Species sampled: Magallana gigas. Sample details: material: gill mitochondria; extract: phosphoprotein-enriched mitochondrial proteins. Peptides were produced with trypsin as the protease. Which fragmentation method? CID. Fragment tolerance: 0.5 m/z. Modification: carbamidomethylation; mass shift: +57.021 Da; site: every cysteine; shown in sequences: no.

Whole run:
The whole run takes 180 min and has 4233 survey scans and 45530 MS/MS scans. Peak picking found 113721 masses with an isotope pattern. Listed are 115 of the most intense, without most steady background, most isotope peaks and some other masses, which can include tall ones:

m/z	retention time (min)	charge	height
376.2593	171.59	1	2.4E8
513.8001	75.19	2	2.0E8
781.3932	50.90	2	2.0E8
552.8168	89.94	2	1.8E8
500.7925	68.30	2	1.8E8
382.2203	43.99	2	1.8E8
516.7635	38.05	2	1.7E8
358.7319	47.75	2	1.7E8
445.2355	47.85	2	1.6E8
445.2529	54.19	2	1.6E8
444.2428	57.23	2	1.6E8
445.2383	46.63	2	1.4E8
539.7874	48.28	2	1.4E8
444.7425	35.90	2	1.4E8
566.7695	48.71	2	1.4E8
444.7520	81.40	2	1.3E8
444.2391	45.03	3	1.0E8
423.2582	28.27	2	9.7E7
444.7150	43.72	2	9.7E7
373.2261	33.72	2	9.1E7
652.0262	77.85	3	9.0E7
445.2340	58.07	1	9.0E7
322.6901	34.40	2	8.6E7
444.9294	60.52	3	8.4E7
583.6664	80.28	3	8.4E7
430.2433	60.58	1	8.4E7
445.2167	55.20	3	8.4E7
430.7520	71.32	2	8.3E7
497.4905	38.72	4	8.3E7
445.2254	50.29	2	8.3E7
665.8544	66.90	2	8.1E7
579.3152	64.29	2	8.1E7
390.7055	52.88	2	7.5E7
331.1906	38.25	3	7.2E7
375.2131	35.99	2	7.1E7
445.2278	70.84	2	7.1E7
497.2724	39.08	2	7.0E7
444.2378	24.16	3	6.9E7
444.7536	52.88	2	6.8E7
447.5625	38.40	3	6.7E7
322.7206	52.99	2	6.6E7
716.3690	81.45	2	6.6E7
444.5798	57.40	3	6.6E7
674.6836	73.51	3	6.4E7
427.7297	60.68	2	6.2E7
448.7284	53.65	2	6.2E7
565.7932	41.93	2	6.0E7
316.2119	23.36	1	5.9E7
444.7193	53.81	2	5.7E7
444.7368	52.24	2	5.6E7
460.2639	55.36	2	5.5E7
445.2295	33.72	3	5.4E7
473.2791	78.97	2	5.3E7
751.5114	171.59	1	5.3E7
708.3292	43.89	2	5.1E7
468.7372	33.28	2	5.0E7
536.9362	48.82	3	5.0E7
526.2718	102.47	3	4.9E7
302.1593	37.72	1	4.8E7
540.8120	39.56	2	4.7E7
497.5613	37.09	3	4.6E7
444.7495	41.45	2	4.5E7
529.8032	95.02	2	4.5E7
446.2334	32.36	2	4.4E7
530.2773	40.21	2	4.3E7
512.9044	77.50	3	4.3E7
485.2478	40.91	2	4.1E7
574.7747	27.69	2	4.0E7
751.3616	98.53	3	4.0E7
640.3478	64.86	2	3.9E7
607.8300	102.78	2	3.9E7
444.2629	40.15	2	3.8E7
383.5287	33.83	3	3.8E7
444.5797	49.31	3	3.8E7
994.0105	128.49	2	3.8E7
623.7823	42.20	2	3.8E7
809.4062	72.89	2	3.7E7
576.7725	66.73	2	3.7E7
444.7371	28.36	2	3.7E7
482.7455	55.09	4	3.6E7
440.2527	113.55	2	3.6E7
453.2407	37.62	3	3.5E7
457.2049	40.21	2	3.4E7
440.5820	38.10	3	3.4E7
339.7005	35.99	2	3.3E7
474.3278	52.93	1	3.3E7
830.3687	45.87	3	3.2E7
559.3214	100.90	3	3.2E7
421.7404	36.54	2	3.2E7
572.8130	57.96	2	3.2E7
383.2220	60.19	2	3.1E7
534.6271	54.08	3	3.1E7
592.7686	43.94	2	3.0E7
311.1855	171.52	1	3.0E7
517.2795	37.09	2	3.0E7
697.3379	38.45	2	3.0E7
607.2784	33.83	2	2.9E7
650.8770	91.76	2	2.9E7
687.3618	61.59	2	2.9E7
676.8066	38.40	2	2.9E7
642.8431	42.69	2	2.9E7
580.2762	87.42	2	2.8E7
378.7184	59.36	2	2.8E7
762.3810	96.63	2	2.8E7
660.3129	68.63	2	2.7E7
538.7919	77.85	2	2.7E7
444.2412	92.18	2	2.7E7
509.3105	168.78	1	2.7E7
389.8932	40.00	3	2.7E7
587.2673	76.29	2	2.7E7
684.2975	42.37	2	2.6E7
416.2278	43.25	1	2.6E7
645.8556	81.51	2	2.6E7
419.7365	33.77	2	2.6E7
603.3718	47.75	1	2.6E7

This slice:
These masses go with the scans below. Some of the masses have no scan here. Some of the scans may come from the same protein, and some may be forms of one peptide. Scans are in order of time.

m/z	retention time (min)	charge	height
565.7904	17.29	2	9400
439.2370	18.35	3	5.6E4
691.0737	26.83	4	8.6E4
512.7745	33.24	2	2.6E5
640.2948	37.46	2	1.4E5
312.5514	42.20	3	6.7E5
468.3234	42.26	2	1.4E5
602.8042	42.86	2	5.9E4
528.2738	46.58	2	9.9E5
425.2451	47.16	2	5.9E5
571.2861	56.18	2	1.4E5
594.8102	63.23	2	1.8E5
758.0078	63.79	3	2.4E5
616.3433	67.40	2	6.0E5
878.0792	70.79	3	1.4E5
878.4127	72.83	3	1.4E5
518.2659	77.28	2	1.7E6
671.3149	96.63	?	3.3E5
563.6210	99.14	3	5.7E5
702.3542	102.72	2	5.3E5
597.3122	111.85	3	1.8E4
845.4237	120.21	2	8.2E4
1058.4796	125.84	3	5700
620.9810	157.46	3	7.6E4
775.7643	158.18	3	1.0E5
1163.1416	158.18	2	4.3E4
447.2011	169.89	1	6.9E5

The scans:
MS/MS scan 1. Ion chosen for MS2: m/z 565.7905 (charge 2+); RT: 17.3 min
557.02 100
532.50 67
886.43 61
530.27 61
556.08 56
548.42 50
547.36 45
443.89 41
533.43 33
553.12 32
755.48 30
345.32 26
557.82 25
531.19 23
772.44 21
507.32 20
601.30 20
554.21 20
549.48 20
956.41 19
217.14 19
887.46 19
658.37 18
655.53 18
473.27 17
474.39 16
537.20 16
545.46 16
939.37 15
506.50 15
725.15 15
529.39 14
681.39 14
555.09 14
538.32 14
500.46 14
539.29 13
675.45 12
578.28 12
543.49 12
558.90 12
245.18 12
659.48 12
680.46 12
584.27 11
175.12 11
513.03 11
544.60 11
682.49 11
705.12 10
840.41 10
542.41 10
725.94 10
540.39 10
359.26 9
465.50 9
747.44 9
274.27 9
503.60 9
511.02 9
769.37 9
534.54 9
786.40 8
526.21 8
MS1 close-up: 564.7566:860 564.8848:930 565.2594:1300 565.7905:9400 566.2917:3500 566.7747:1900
Call: MINNQGQAVR
Estimated probability: 99%
Alternatives: n/a
Source protein: Tyrosine-protein kinase receptor (CGI_10020838, K1R4P4, Magallana gigas)
Fragment ions: y1 at 175.12; y2 at 274.27; y3 at 345.32; y5 at 530.27; y6 at 658.37; y7 at 772.44; y8 at 886.43; y8++ at 443.89; y9++ at 500.46; b2 at 245.18; b3 at 359.26; b5 at 601.30; b7 at 786.40; b9 at 956.41; b5-NH3 at 584.27; b7-NH3 at 769.37; b8-NH3 at 840.41; a2 at 217.14; b4 or y4 at 473.27; precursor-H2O++ at 557.02; y5 iso1 at 531.19; y8 iso1 at 887.46

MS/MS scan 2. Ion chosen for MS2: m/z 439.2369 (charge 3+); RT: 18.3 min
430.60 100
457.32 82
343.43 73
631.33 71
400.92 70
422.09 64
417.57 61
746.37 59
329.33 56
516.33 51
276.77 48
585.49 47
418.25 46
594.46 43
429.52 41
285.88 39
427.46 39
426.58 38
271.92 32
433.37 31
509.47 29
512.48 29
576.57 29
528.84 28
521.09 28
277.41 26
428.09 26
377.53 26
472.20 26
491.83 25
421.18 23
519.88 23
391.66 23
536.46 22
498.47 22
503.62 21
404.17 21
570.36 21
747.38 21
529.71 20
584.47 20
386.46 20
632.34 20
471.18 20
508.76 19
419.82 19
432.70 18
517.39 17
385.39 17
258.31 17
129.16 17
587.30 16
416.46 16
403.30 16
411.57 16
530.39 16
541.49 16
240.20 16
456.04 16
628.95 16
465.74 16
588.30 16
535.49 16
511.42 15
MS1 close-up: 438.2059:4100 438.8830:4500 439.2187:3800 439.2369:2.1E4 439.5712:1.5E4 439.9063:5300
Call: RGDKLDDIQQK
Estimated probability: 99%
Alternatives: n/a
Source protein: V-SNARE coiled-coil homology domain-containing protein (A0A8W8NAL8, Magallana gigas)
Fragment ions: y3 at 403.30; y4 at 516.33; y5 at 631.33; y6 at 746.37; y7++ at 430.60; b5 at 570.36; b5++ at 285.88; b6++ at 343.43; b7++ at 400.92; b10++ at 585.49; a1 or y1-H2O at 129.16; b8++ or b4 at 457.32; precursor-H2O+++ at 433.37; y4 iso1 at 517.39; y5 iso1 at 632.34; y6 iso1 at 747.38

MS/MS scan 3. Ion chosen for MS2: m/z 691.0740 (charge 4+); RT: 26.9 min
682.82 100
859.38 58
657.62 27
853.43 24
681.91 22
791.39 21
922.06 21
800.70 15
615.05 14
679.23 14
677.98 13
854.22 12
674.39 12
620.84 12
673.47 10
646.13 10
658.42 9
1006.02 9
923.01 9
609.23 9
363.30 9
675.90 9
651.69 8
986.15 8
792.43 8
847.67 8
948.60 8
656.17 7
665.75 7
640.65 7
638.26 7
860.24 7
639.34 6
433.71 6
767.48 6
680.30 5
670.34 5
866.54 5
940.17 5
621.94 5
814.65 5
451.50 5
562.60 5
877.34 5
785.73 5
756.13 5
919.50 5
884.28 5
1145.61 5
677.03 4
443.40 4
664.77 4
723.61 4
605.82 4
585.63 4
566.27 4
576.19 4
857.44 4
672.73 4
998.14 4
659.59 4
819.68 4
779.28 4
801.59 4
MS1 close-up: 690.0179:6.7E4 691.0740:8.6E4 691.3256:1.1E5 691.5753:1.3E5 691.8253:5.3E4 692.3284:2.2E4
Call: SVGKEHLDEETKESGSEQTNNVSEK
Estimated probability: 99%
Alternatives: n/a
Source protein: Switch-associated protein 70 (CGI_10023252, K1RS85, Magallana gigas)
Fragment ions: y3 at 363.30; y5 at 576.19; y7 at 791.39; y8 at 919.50; y15++ at 819.68; y17++ at 948.60; y18++ at 1006.02; y23+++ at 859.38; b6 at 638.26; b8 at 866.54; b16++ at 857.44; b17++ at 922.06; b17+++ at 615.05; b18++ at 986.15; b22+++ at 800.70; y7 iso1 at 792.43

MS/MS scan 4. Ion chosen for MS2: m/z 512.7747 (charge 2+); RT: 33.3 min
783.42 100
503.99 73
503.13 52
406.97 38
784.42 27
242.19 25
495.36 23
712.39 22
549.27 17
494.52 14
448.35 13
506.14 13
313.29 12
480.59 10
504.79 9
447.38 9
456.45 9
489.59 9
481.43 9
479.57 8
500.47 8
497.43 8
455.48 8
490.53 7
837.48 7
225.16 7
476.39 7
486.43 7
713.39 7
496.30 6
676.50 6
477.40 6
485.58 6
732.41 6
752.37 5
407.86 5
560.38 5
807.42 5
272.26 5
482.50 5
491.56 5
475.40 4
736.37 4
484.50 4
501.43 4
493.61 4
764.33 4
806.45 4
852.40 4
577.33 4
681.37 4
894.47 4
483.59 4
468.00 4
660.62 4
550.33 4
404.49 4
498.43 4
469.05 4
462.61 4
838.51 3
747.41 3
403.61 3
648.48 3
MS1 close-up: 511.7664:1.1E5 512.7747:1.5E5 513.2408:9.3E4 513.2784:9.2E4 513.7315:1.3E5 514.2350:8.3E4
Call: LQAYTSVSR
Estimated probability: 99%
Alternatives: n/a
Source protein: Membrane-associated protein Hem (A0A8W8N5M6, Magallana gigas)
Fragment ions: y4 at 448.35; y5 at 549.27; y6 at 712.39; y7 at 783.42; y8++ at 456.45; b2 at 242.19; b3 at 313.29; b4 at 476.39; b5 at 577.33; y8-NH3 at 894.47; y8-H2O++ at 447.38; b2-NH3 at 225.16; b5-NH3 at 560.38; precursor-H2O++ at 503.99; y5 iso1 at 550.33; y6 iso1 at 713.39; y7 iso1 at 784.42

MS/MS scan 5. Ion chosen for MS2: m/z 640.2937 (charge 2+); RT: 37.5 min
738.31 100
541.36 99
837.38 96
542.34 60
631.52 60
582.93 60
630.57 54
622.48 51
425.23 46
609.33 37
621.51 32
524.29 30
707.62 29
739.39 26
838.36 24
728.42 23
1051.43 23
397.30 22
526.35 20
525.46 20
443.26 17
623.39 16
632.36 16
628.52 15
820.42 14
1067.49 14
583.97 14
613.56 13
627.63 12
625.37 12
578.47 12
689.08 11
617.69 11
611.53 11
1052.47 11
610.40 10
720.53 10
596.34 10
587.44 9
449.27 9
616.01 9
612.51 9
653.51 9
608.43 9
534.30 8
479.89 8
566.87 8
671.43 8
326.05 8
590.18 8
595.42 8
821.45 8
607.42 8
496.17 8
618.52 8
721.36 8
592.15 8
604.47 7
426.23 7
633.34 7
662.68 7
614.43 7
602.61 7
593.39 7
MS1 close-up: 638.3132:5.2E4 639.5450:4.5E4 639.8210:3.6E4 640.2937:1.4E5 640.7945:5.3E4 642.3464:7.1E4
Call: EVDVVECTSNK
Estimated probability: 99%
Alternatives: n/a
Source protein: Glycine--tRNA ligase (CGI_10023418, K1QBV3, Magallana gigas)
Fragment ions: y4 at 449.27; y5 at 609.33; y6 at 738.31; y7 at 837.38; y9 at 1051.43; y9++ at 526.35; b4 at 443.26; b6 at 671.43; y5-NH3 at 592.15; b3-H2O at 326.05; b4-H2O at 425.23; b5-H2O at 524.29; precursor-H2O++ at 631.52; y5 iso1 at 610.40; y6 iso1 at 739.39; y7 iso1 at 838.36; y9 iso1 at 1052.47

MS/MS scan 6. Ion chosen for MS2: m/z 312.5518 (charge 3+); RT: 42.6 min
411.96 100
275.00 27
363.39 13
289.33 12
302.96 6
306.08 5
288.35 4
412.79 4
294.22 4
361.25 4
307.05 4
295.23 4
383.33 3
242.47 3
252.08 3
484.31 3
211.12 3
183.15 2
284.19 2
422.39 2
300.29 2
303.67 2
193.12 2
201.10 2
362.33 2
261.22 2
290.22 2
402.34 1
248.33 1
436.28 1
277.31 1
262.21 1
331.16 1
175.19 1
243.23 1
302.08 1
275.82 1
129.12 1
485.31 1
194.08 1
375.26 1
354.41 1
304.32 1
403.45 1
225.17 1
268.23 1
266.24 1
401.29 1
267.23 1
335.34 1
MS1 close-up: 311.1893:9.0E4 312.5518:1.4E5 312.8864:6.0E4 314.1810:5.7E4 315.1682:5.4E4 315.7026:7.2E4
Call: LPLKPVLR
Estimated probability: 99%
Alternatives: n/a
Source protein: 28S ribosomal protein S22, mitochondrial (A0A8W8MUT8, Magallana gigas)
Fragment ions: y2 at 288.35; y4 at 484.31; y6++ at 363.39; y7++ at 411.96; b2 at 211.12; a2 at 183.15; y7+++ or b5++ at 275.00; y4 iso1 at 485.31

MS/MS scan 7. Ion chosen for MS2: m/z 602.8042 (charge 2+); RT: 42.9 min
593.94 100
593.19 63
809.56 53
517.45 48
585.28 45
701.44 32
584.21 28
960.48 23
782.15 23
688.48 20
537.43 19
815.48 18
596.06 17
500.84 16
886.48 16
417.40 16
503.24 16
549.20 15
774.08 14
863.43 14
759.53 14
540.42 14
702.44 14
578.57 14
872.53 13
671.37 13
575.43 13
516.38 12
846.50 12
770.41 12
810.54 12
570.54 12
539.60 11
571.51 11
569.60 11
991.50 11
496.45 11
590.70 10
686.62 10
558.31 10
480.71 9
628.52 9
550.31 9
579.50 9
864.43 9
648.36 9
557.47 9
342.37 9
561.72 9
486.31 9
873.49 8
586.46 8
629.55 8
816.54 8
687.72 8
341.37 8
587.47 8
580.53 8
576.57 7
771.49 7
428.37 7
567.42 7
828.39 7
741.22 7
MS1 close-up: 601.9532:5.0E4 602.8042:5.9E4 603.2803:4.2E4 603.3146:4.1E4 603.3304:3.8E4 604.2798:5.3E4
Call: MLNSAIM(+15.99)SPPK
Estimated probability: 99%
Alternatives: n/a
Source protein: BTB/POZ domain-containing protein KCTD16 (CGI_10024288, K1QJV9, Magallana gigas)
Fragment ions: y5 at 575.43; y6 at 688.48; y7 at 759.53; y9 at 960.48; y10++ at 537.43; b5 at 517.45; y8-H2O at 828.39; b3-NH3 at 342.37; y8 or b8-H2O at 846.50; precursor-H2O++ at 593.94

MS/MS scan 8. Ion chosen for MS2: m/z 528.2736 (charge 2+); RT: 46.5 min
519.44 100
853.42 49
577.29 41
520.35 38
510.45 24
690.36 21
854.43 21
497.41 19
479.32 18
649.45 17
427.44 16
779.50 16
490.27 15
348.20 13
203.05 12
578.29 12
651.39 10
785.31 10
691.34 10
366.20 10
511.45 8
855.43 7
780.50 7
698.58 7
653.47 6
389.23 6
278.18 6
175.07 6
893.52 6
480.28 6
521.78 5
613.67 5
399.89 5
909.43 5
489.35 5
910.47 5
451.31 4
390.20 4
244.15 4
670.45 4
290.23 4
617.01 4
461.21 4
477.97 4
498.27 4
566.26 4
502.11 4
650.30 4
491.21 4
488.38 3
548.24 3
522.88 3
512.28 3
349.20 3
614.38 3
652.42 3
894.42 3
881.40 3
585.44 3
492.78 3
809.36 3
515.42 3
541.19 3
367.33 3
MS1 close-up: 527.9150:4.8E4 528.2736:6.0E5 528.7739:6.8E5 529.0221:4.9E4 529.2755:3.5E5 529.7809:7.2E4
Call: TTYLSTVDR
Estimated probability: 99%
Alternatives: n/a
Source protein: a variant or close relative of Secreted protein (A0A8W8LQX9, Magallana gigas)
Fragment ions: y2 at 290.23; y3 at 389.23; y4 at 490.27; y5 at 577.29; y6 at 690.36; y7 at 853.42; y7++ at 427.44; b2 at 203.05; b3 at 366.20; b4 at 479.32; b5 at 566.26; b8 at 881.40; b3-H2O at 348.20; b4-H2O at 461.21; b5-H2O at 548.24; b6-H2O at 649.45; precursor-H2O++ at 519.44; b3 iso1 at 367.33; b4 iso1 at 480.28; y4 iso1 at 491.21; y5 iso1 at 578.29; b6-H2O iso1 at 650.30; y6 iso1 at 691.34; y7 iso1 at 854.43

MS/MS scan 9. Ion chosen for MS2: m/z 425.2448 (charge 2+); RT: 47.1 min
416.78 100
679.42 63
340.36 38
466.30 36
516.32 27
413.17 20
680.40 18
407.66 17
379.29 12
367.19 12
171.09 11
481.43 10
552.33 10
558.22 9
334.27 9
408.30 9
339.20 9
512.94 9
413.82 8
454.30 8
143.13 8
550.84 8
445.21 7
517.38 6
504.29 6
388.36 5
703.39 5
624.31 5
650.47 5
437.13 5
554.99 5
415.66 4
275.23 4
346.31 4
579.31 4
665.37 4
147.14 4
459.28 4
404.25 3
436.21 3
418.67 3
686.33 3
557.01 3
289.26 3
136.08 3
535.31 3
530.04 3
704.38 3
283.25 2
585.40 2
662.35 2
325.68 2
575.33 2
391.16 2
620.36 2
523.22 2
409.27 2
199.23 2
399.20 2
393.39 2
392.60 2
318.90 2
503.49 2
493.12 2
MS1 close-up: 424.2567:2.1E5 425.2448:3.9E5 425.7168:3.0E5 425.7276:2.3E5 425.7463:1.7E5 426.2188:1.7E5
Call: GLYGLAQK
Estimated probability: 99%
Alternatives: n/a
Source protein: Uncharacterized protein (CGI_10024715, K1RFL9, Magallana gigas)
Fragment ions: y1 at 147.14; y2 at 275.23; y3 at 346.31; y4 at 459.28; y5 at 516.32; y6 at 679.42; y6++ at 340.36; b2 at 171.09; b3 at 334.27; b4 at 391.16; b5 at 504.29; b6 at 575.33; b7 at 703.39; y6-NH3 at 662.35; b7-NH3 at 686.33; a2 at 143.13; Imm-Y at 136.08; y5 iso1 at 517.38; y6 iso1 at 680.40; b7 iso1 at 704.38

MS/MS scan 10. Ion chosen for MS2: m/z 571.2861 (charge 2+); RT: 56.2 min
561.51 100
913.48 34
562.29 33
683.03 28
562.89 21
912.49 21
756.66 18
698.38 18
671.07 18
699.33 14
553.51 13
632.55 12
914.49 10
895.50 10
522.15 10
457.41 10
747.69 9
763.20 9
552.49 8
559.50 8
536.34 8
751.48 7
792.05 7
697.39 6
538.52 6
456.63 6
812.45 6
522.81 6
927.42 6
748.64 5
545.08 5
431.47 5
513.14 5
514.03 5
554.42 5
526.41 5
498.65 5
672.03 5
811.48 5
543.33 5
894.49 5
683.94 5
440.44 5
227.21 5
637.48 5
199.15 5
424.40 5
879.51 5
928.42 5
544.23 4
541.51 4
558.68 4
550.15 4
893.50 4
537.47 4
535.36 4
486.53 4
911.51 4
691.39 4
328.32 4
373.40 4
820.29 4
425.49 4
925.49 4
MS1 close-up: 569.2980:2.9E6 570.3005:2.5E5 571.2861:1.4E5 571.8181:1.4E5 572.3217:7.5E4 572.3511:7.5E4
Call: FDQNTYVVR
Estimated probability: 90%
Alternatives: n/a
Source protein: Neural-cadherin (CGI_10014372, K1Q7G7, Magallana gigas)
Fragment ions: y4 at 536.34; y5 at 637.48; y7 at 879.51

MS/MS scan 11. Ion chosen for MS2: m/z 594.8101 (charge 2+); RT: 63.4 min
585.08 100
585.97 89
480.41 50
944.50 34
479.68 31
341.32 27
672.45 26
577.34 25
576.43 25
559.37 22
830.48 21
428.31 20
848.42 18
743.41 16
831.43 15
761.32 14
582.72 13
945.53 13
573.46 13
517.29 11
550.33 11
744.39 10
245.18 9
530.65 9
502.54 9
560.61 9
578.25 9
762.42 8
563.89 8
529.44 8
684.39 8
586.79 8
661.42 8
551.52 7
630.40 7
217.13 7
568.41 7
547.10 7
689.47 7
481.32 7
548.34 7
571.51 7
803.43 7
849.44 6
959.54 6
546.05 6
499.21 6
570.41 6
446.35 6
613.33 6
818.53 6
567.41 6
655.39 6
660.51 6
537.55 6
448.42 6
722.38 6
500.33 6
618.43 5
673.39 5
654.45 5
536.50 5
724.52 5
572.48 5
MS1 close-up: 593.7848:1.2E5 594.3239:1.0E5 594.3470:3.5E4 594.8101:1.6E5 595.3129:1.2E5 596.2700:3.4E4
Compared with scan 7, this peptide measures about 15.99 Da lighter. Recurring here: that scan's b5. Shifted by that mass, divided by the ion's charge: that scan's y5 to 559.37, y6 to 672.45, y9 to 944.50, y10++ to 529.44.
Call: MLNSAIMSPPK
Estimated probability: 99%
Alternatives: n/a
Source protein: BTB/POZ domain-containing protein KCTD16 (CGI_10024288, K1QJV9, Magallana gigas)
Fragment ions: y3 at 341.32; y4 at 428.31; y5 at 559.37; y6 at 672.45; y9 at 944.50; y10++ at 529.44; b2 at 245.18; b4 at 446.35; b5 at 517.29; b6 at 630.40; b7 at 761.32; b8 at 848.42; b9 at 945.53; y6-H2O at 654.45; y6-NH3 at 655.39; b5-H2O at 499.21; b6-NH3 at 613.33; a2 at 217.13; y7 or b7-H2O at 743.41; y8 or b8-H2O at 830.48; y6 iso1 at 673.39; b7 iso1 at 762.42; b8 iso1 at 849.44

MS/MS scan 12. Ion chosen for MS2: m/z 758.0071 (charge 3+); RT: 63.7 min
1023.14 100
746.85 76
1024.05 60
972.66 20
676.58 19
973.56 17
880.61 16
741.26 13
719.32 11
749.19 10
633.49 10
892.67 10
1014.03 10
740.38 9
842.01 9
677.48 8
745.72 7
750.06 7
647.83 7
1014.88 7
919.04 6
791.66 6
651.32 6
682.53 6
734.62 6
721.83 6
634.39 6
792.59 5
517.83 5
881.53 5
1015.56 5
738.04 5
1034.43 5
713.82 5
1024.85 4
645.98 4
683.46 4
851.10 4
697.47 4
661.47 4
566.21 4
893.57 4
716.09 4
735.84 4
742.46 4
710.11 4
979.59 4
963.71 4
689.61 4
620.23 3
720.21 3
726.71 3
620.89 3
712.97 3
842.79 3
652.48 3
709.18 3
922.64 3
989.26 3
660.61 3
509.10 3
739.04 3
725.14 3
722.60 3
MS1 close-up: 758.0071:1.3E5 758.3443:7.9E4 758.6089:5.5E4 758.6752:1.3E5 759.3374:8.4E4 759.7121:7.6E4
Call: VQTCTTNSDNFAYHCVLNK
Estimated probability: 90%
Alternatives: n/a
Source protein: FZ domain-containing protein (A0A8W8JEH3, Magallana gigas)
Fragment ions: y14++ at 842.01; y15++ at 892.67; y16++ at 972.66; y17++ at 1023.14; y17-H2O++ at 1014.03; y10++ or y5 at 633.49

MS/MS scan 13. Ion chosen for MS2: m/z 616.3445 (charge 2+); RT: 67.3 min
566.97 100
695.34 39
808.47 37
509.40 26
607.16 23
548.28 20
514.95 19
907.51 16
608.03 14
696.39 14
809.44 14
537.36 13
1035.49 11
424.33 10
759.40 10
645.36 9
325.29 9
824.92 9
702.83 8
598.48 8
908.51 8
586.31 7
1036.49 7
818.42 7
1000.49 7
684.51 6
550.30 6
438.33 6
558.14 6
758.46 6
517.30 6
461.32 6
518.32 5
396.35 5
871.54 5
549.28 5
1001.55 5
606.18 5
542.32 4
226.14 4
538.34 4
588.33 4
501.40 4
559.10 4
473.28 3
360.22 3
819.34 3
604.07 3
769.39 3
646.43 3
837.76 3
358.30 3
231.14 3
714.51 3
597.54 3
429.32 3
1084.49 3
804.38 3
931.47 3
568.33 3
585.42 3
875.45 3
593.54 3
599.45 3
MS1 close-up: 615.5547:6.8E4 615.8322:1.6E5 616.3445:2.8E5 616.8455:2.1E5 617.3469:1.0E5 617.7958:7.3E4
Call: VPQVLFSNTAR
Estimated probability: 99%
Alternatives: n/a
Source protein: Tryptophan--tRNA ligase, mitochondrial (A0A8W8JIA4, Magallana gigas)
Fragment ions: y4 at 461.32; y5 at 548.28; y6 at 695.34; y7 at 808.47; y8 at 907.51; y9 at 1035.49; y10++ at 566.97; b3 at 325.29; b4 at 424.33; b5 at 537.36; b6 at 684.51; a5 or y9-H2O++ at 509.40; precursor-H2O++ at 607.16; b5 iso1 at 538.34; y5 iso1 at 549.28; y6 iso1 at 696.39; y7 iso1 at 809.44; y8 iso1 at 908.51; y9 iso1 at 1036.49

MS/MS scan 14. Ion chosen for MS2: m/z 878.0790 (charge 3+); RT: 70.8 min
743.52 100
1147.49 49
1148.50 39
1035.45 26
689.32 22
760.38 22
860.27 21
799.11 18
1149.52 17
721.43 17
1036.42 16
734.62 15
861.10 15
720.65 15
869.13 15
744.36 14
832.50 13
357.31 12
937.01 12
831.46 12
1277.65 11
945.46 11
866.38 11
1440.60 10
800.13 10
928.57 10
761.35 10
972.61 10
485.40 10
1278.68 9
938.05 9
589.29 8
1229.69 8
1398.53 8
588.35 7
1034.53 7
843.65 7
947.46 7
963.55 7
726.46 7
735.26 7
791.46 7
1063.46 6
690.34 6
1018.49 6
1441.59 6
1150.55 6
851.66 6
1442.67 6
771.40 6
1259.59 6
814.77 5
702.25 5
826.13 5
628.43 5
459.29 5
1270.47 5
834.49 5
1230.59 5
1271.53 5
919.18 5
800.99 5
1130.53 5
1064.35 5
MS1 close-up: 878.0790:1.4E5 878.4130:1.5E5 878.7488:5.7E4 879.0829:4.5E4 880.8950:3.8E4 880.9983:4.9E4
Call: SKATEDDISSLPEADQNAATENGIR
Estimated probability: 99%
Alternatives: n/a
Source protein: Translocating chain-associated membrane protein (A0A8W8NPU0, Magallana gigas)
Fragment ions: y4 at 459.29; y5 at 588.35; y6 at 689.32; y7 at 760.38; y8 at 831.46; y9 at 945.46; y12 at 1259.59; y14++ at 743.52; b8 at 860.27; b9 at 947.46; b10 at 1034.53; b11 at 1147.49; b18++ at 937.01; b19++ at 972.61; b24++ at 1229.69; y16-H2O++ at 834.49; b11-NH3 at 1130.53; b15-H2O++ at 771.40; b19-H2O++ at 963.55; y6 iso1 at 690.34; y7 iso1 at 761.35; b11 iso1 at 1148.50

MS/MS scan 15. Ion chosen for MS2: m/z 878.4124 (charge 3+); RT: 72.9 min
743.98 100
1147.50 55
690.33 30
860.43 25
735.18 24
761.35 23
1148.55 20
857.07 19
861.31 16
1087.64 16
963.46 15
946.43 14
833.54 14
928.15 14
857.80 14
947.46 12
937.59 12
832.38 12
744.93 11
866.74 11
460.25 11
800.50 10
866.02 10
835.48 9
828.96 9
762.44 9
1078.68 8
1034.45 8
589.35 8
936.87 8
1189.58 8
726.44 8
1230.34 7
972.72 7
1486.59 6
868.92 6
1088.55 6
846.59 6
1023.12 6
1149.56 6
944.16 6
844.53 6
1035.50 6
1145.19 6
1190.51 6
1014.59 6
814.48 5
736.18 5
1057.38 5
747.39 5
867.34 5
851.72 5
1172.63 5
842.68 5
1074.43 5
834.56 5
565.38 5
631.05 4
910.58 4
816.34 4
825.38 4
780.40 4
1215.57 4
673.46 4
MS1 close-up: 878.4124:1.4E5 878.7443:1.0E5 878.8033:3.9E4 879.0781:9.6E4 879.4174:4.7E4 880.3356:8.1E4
Compared with scan 14, this peptide measures about 1.00 Da heavier. Recurring here: scan 14's b8, b10, b11, b18++ and y14++.
Call: SKATEDDISSLPEADQNAATEN(+0.98)GIR
Estimated probability: 95%
Alternatives: n/a
Source protein: Translocating chain-associated membrane protein (A0A8W8NPU0, Magallana gigas)
Fragment ions: y4 at 460.25; y5 at 589.35; y6 at 690.33; y7 at 761.35; y8 at 832.38; y9 at 946.43; y10 at 1074.43; y11 at 1189.58; y12++ at 631.05; y14 at 1486.59; y14++ at 743.98; y15++ at 800.50; y18++ at 944.16; b7 at 747.39; b8 at 860.43; b10 at 1034.45; b11 at 1147.50; b15++ at 780.40; b18++ at 936.87; b20++ at 1023.12; b21++ at 1087.64; b22++ at 1145.19; y8-H2O at 814.48; y10-NH3 at 1057.38; b18-H2O++ at 928.15; b19-H2O++ at 963.46; b21-H2O++ at 1078.68; y7 iso1 at 762.44; b8 iso1 at 861.31; b10 iso1 at 1035.50; b11 iso1 at 1148.55; y11 iso1 at 1190.51

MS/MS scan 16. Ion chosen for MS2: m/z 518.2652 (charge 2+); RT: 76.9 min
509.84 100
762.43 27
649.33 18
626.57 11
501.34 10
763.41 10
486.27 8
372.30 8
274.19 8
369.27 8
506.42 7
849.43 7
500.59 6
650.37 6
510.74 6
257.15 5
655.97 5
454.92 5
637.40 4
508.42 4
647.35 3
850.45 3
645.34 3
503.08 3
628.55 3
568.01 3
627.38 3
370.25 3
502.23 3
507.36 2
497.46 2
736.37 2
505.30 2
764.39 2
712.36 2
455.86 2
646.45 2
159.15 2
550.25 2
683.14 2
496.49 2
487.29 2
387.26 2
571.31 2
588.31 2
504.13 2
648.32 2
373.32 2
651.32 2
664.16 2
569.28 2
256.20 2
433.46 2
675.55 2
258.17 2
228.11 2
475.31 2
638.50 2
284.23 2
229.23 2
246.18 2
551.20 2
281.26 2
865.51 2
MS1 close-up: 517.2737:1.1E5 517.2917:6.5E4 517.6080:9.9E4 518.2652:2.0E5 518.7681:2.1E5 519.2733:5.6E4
Call: WSLYNPGAK
Estimated probability: 99%
Alternatives: n/a
Source protein: Cytochrome c oxidase subunit 1 (COX1, A0A0G2R554, Magallana gigas)
Fragment ions: y4 at 372.30; y5 at 486.27; y6 at 649.33; y7 at 762.43; y8 at 849.43; b2 at 274.19; b4 at 550.25; b3-H2O at 369.27; b5-NH3 at 647.35; b3-H2O iso1 at 370.25; y4 iso1 at 373.32; y5 iso1 at 487.29; b5-NH3 iso1 at 648.32; y6 iso1 at 650.37; y7 iso1 at 763.41; y8 iso1 at 850.45

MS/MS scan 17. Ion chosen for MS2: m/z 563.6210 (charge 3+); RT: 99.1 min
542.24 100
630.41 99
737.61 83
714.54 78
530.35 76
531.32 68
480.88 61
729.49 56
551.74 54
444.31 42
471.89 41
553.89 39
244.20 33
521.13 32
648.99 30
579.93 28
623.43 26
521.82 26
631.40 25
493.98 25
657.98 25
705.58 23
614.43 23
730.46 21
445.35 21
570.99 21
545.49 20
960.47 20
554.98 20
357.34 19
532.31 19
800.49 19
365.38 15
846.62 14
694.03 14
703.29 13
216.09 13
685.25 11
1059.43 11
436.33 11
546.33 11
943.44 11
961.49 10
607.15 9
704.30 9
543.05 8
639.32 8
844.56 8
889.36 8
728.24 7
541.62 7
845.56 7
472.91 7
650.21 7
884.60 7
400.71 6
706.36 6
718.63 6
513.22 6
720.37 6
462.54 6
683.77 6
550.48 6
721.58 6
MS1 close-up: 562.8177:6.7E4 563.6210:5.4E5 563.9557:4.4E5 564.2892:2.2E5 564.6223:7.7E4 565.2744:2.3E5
Call: NTSSSPEWAVVSSLPK
Estimated probability: 99%
Alternatives: n/a
Source protein: Cytochrome c oxidase subunit 1 (COX1, A0A0G2R554, Magallana gigas)
Fragment ions: y2 at 244.20; y3 at 357.34; y4 at 444.31; y5 at 531.32; y6 at 630.41; y7 at 729.49; y7++ at 365.38; y8 at 800.49; y8++ at 400.71; y9++ at 493.98; y11++ at 607.15; y13++ at 694.03; y14++ at 737.61; b2 at 216.09; b7 at 703.29; b8 at 889.36; b9 at 960.47; b9++ at 480.88; b10 at 1059.43; b10++ at 530.35; b11++ at 579.93; b12++ at 623.43; b8-H2O++ at 436.33; b9-NH3 at 943.44; b9-H2O++ at 471.89; b11-H2O++ at 570.99; b12-H2O++ at 614.43; b13-H2O++ at 657.98; b14-H2O++ at 714.54; y5 iso1 at 532.31; y6 iso1 at 631.40; y7 iso1 at 730.46; b9 iso1 at 961.49

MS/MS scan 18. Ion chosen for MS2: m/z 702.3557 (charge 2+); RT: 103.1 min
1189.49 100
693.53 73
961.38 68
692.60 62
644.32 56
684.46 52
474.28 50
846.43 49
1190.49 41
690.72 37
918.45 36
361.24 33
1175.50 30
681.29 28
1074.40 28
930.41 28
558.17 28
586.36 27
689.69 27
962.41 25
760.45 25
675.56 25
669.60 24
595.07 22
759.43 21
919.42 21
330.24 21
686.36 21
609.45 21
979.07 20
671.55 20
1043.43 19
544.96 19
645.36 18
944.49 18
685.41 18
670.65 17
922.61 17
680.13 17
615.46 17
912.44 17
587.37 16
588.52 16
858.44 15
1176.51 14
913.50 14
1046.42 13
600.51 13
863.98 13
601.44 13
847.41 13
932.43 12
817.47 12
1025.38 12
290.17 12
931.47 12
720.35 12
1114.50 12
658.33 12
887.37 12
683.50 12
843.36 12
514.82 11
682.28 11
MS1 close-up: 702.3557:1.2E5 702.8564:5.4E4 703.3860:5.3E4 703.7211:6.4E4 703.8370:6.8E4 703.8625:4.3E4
Call: TIDLDSDGLLADR
Estimated probability: 99%
Alternatives: n/a
Source protein: Palmitoyltransferase (A0A8W8L0X6, Magallana gigas)
Fragment ions: y2 at 290.17; y3 at 361.24; y4 at 474.28; y6 at 644.32; y7 at 759.43; y8 at 846.43; y9 at 961.38; y10 at 1074.40; y11 at 1189.49; b3 at 330.24; b5 at 558.17; b7 at 760.45; b8 at 817.47; b9 at 930.41; b10 at 1043.43; b11 at 1114.50; b9-H2O at 912.44; precursor-H2O++ at 693.53; y8 iso1 at 847.41; b9 iso1 at 931.47; y9 iso1 at 962.41; y11 iso1 at 1190.49

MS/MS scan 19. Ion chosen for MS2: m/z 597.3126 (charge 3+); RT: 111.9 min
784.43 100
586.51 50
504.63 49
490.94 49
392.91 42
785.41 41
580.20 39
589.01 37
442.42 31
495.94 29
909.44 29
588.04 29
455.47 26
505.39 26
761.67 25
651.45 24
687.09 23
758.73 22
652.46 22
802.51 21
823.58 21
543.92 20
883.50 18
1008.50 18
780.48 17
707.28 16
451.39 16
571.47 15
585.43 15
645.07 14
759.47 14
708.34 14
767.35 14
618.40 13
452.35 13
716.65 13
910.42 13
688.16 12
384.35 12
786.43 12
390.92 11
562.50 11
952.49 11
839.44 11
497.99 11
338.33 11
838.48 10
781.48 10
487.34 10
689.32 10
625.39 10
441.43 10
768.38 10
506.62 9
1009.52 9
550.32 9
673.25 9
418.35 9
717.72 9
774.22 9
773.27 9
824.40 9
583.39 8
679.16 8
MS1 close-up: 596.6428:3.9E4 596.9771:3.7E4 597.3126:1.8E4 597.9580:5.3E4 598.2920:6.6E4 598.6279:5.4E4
Call: no confident match

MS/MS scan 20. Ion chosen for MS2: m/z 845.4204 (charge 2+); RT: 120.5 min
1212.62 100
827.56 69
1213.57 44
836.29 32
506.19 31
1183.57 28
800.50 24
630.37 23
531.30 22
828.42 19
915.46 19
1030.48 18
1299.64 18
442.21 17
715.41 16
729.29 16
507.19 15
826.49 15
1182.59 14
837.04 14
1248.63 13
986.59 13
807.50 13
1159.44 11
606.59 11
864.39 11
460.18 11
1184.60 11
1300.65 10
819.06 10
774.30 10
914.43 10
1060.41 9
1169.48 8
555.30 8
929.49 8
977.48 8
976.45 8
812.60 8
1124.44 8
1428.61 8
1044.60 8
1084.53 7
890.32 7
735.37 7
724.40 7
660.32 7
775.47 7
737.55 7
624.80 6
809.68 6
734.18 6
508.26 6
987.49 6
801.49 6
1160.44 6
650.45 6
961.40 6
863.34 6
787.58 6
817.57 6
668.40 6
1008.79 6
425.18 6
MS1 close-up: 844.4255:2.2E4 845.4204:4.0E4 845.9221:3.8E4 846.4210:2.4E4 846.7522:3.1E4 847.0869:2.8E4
Compared with scan 17, the neutral mass is about 0.99 Da heavier. Recurring here: scan 17's y5, y6, y7, y8 and y14++.
Call: N(+0.98)TSSSPEWAVVSSLPK
Estimated probability: 98%
Alternatives: n/a
Source protein: Cytochrome c oxidase subunit 1 (COX1, A0A0G2R554, Magallana gigas)
Fragment ions: y5 at 531.30; y6 at 630.37; y7 at 729.29; y8 at 800.50; y9 at 986.59; y11 at 1212.62; y12 at 1299.64; y12++ at 650.45; y14++ at 737.55; b8 at 890.32; b9 at 961.40; b10 at 1060.41; b11 at 1159.44; b5-H2O at 460.18; b14-H2O at 1428.61; precursor-H2O++ at 836.29; y8 iso1 at 801.49; y9 iso1 at 987.49; b11 iso1 at 1160.44; y11 iso1 at 1213.57; y12 iso1 at 1300.65

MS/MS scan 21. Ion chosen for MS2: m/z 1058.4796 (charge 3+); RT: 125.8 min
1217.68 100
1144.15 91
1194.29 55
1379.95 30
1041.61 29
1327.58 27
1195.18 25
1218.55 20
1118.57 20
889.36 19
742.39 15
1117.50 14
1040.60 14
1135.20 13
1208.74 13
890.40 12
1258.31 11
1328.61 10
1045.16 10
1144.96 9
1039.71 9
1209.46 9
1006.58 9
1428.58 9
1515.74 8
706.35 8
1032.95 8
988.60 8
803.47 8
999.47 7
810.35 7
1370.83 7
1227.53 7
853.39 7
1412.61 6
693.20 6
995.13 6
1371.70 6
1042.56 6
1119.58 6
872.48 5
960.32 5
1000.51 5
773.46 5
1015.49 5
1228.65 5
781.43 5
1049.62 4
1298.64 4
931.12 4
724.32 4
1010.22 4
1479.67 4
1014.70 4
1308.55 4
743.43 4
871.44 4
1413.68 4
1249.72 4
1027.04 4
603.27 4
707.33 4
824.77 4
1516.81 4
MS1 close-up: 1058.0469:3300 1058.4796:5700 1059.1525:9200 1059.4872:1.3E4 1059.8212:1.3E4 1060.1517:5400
Call: unknown

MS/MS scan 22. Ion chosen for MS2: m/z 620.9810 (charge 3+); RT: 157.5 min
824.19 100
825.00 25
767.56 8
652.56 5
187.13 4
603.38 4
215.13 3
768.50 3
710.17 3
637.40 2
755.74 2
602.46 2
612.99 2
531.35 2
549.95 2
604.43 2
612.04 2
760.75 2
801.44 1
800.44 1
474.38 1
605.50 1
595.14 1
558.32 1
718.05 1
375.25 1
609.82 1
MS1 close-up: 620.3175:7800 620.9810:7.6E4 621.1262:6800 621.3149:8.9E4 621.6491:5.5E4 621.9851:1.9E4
Call: TILDDFREAYYWLR
Estimated probability: 99%
Alternatives: n/a
Source protein: dolichyl-diphosphooligosaccharide--protein glycotransferase (CGI_10012206, K1PH13, Magallana gigas)
Fragment ions: y4 at 637.40; y9++ at 652.56; y10++ at 710.17; y11++ at 767.56; y12++ at 824.19; b2 at 215.13; b5 at 558.32; b9++ at 531.35; b10++ at 612.99; a2 at 187.13

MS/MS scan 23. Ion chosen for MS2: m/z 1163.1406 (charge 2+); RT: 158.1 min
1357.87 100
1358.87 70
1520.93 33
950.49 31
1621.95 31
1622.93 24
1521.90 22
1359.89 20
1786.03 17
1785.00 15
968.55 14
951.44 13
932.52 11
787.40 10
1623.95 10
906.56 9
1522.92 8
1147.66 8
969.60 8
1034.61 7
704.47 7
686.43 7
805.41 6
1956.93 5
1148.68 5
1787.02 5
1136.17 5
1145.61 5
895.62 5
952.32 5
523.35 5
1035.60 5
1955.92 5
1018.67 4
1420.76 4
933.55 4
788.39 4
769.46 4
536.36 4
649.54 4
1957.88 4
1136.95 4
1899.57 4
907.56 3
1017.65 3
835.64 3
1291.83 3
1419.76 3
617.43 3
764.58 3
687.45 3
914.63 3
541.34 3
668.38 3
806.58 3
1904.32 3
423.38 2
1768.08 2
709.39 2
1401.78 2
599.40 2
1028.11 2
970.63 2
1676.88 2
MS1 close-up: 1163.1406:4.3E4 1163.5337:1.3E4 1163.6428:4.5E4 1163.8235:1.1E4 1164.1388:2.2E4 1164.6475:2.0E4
Call: SPSVGLYTYPILQAADILLYK
Estimated probability: 99%
Alternatives: n/a
Source protein: Tryptophan--tRNA ligase, mitochondrial (A0A8W8JIA4, Magallana gigas)
Fragment ions: y3 at 423.38; y4 at 536.36; y5 at 649.54; y6 at 764.58; y7 at 835.64; y8 at 906.56; y9 at 1034.61; y10 at 1147.66; y12 at 1357.87; y13 at 1520.93; y14 at 1621.95; y15 at 1785.00; b6 at 541.34; b7 at 704.47; b8 at 805.41; b9 at 968.55; b12 at 1291.83; b13 at 1419.76; b16 at 1676.88; y9-NH3 at 1017.65; y15-NH3 at 1768.08; b6-H2O at 523.35; b7-H2O at 686.43; b8-H2O at 787.40; b9-H2O at 950.49; b13-H2O at 1401.78; b7-H2O iso1 at 687.45; b8 iso1 at 806.58; y8 iso1 at 907.56; b9-H2O iso1 at 951.44; b9 iso1 at 969.60; y9 iso1 at 1035.60; y10 iso1 at 1148.68; y12 iso1 at 1358.87; y13 iso1 at 1521.90; y14 iso1 at 1622.93; y15 iso1 at 1786.03

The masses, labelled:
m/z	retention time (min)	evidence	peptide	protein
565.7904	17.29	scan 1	MINNQGQAVR	Tyrosine-protein kinase receptor (K1R4P4)
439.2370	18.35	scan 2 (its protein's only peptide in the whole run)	RGDKLDDIQQK	V-SNARE coiled-coil homology domain-containing protein (A0A8W8NAL8) (rests on one peptide)
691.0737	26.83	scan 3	SVGKEHLDEETKESGSEQTNNVSEK	Switch-associated protein 70 (K1RS85)
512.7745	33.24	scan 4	LQAYTSVSR	Membrane-associated protein Hem (A0A8W8N5M6)
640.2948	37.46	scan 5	EVDVVECTSNK	Glycine--tRNA ligase (K1QBV3)
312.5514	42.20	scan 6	LPLKPVLR	28S ribosomal protein S22, mitochondrial (A0A8W8MUT8)
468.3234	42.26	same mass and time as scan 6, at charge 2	LPLKPVLR	28S ribosomal protein S22, mitochondrial (A0A8W8MUT8)
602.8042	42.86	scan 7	MLNSAIM(+15.99)SPPK	BTB/POZ domain-containing protein KCTD16 (K1QJV9)
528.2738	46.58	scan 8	TTYLSTVDR	a variant or close relative of Secreted protein (A0A8W8LQX9)
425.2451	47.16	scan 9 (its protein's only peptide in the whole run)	GLYGLAQK	Uncharacterized protein (K1RFL9) (rests on one peptide)
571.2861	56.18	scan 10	FDQNTYVVR	Neural-cadherin (K1Q7G7)
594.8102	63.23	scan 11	MLNSAIMSPPK	BTB/POZ domain-containing protein KCTD16 (K1QJV9)
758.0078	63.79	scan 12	VQTCTTNSDNFAYHCVLNK	FZ domain-containing protein (A0A8W8JEH3)
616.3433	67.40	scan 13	VPQVLFSNTAR	Tryptophan--tRNA ligase, mitochondrial (A0A8W8JIA4)
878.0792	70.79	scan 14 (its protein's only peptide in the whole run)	SKATEDDISSLPEADQNAATENGIR	Translocating chain-associated membrane protein (A0A8W8NPU0) (rests on one peptide)
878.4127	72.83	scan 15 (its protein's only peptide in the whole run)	SKATEDDISSLPEADQNAATEN(+0.98)GIR	Translocating chain-associated membrane protein (A0A8W8NPU0) (rests on one peptide)
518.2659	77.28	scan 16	WSLYNPGAK	COX1
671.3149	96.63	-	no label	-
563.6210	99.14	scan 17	NTSSSPEWAVVSSLPK	COX1
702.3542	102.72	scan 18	TIDLDSDGLLADR	Palmitoyltransferase (A0A8W8L0X6)
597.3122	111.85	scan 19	no label	-
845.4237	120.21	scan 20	N(+0.98)TSSSPEWAVVSSLPK	COX1
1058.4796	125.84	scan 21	no label	-
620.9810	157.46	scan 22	TILDDFREAYYWLR	dolichyl-diphosphooligosaccharide--protein glycotransferase (K1PH13)
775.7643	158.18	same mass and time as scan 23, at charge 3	SPSVGLYTYPILQAADILLYK	Tryptophan--tRNA ligase, mitochondrial (A0A8W8JIA4)
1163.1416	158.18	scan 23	SPSVGLYTYPILQAADILLYK	Tryptophan--tRNA ligase, mitochondrial (A0A8W8JIA4)
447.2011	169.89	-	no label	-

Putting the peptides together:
- Scans 13 and 23: 2 peptides of Tryptophan--tRNA ligase, mitochondrial (A0A8W8JIA4, Magallana gigas). These scans cover residues 156-176 and 210-220 of its 364 residues.
- Scans 16, 17 and 20: 2 peptides of Cytochrome c oxidase subunit 1 (COX1, A0A0G2R554, Magallana gigas). These scans cover residues 65-73 and 510-525 of its 538 residues.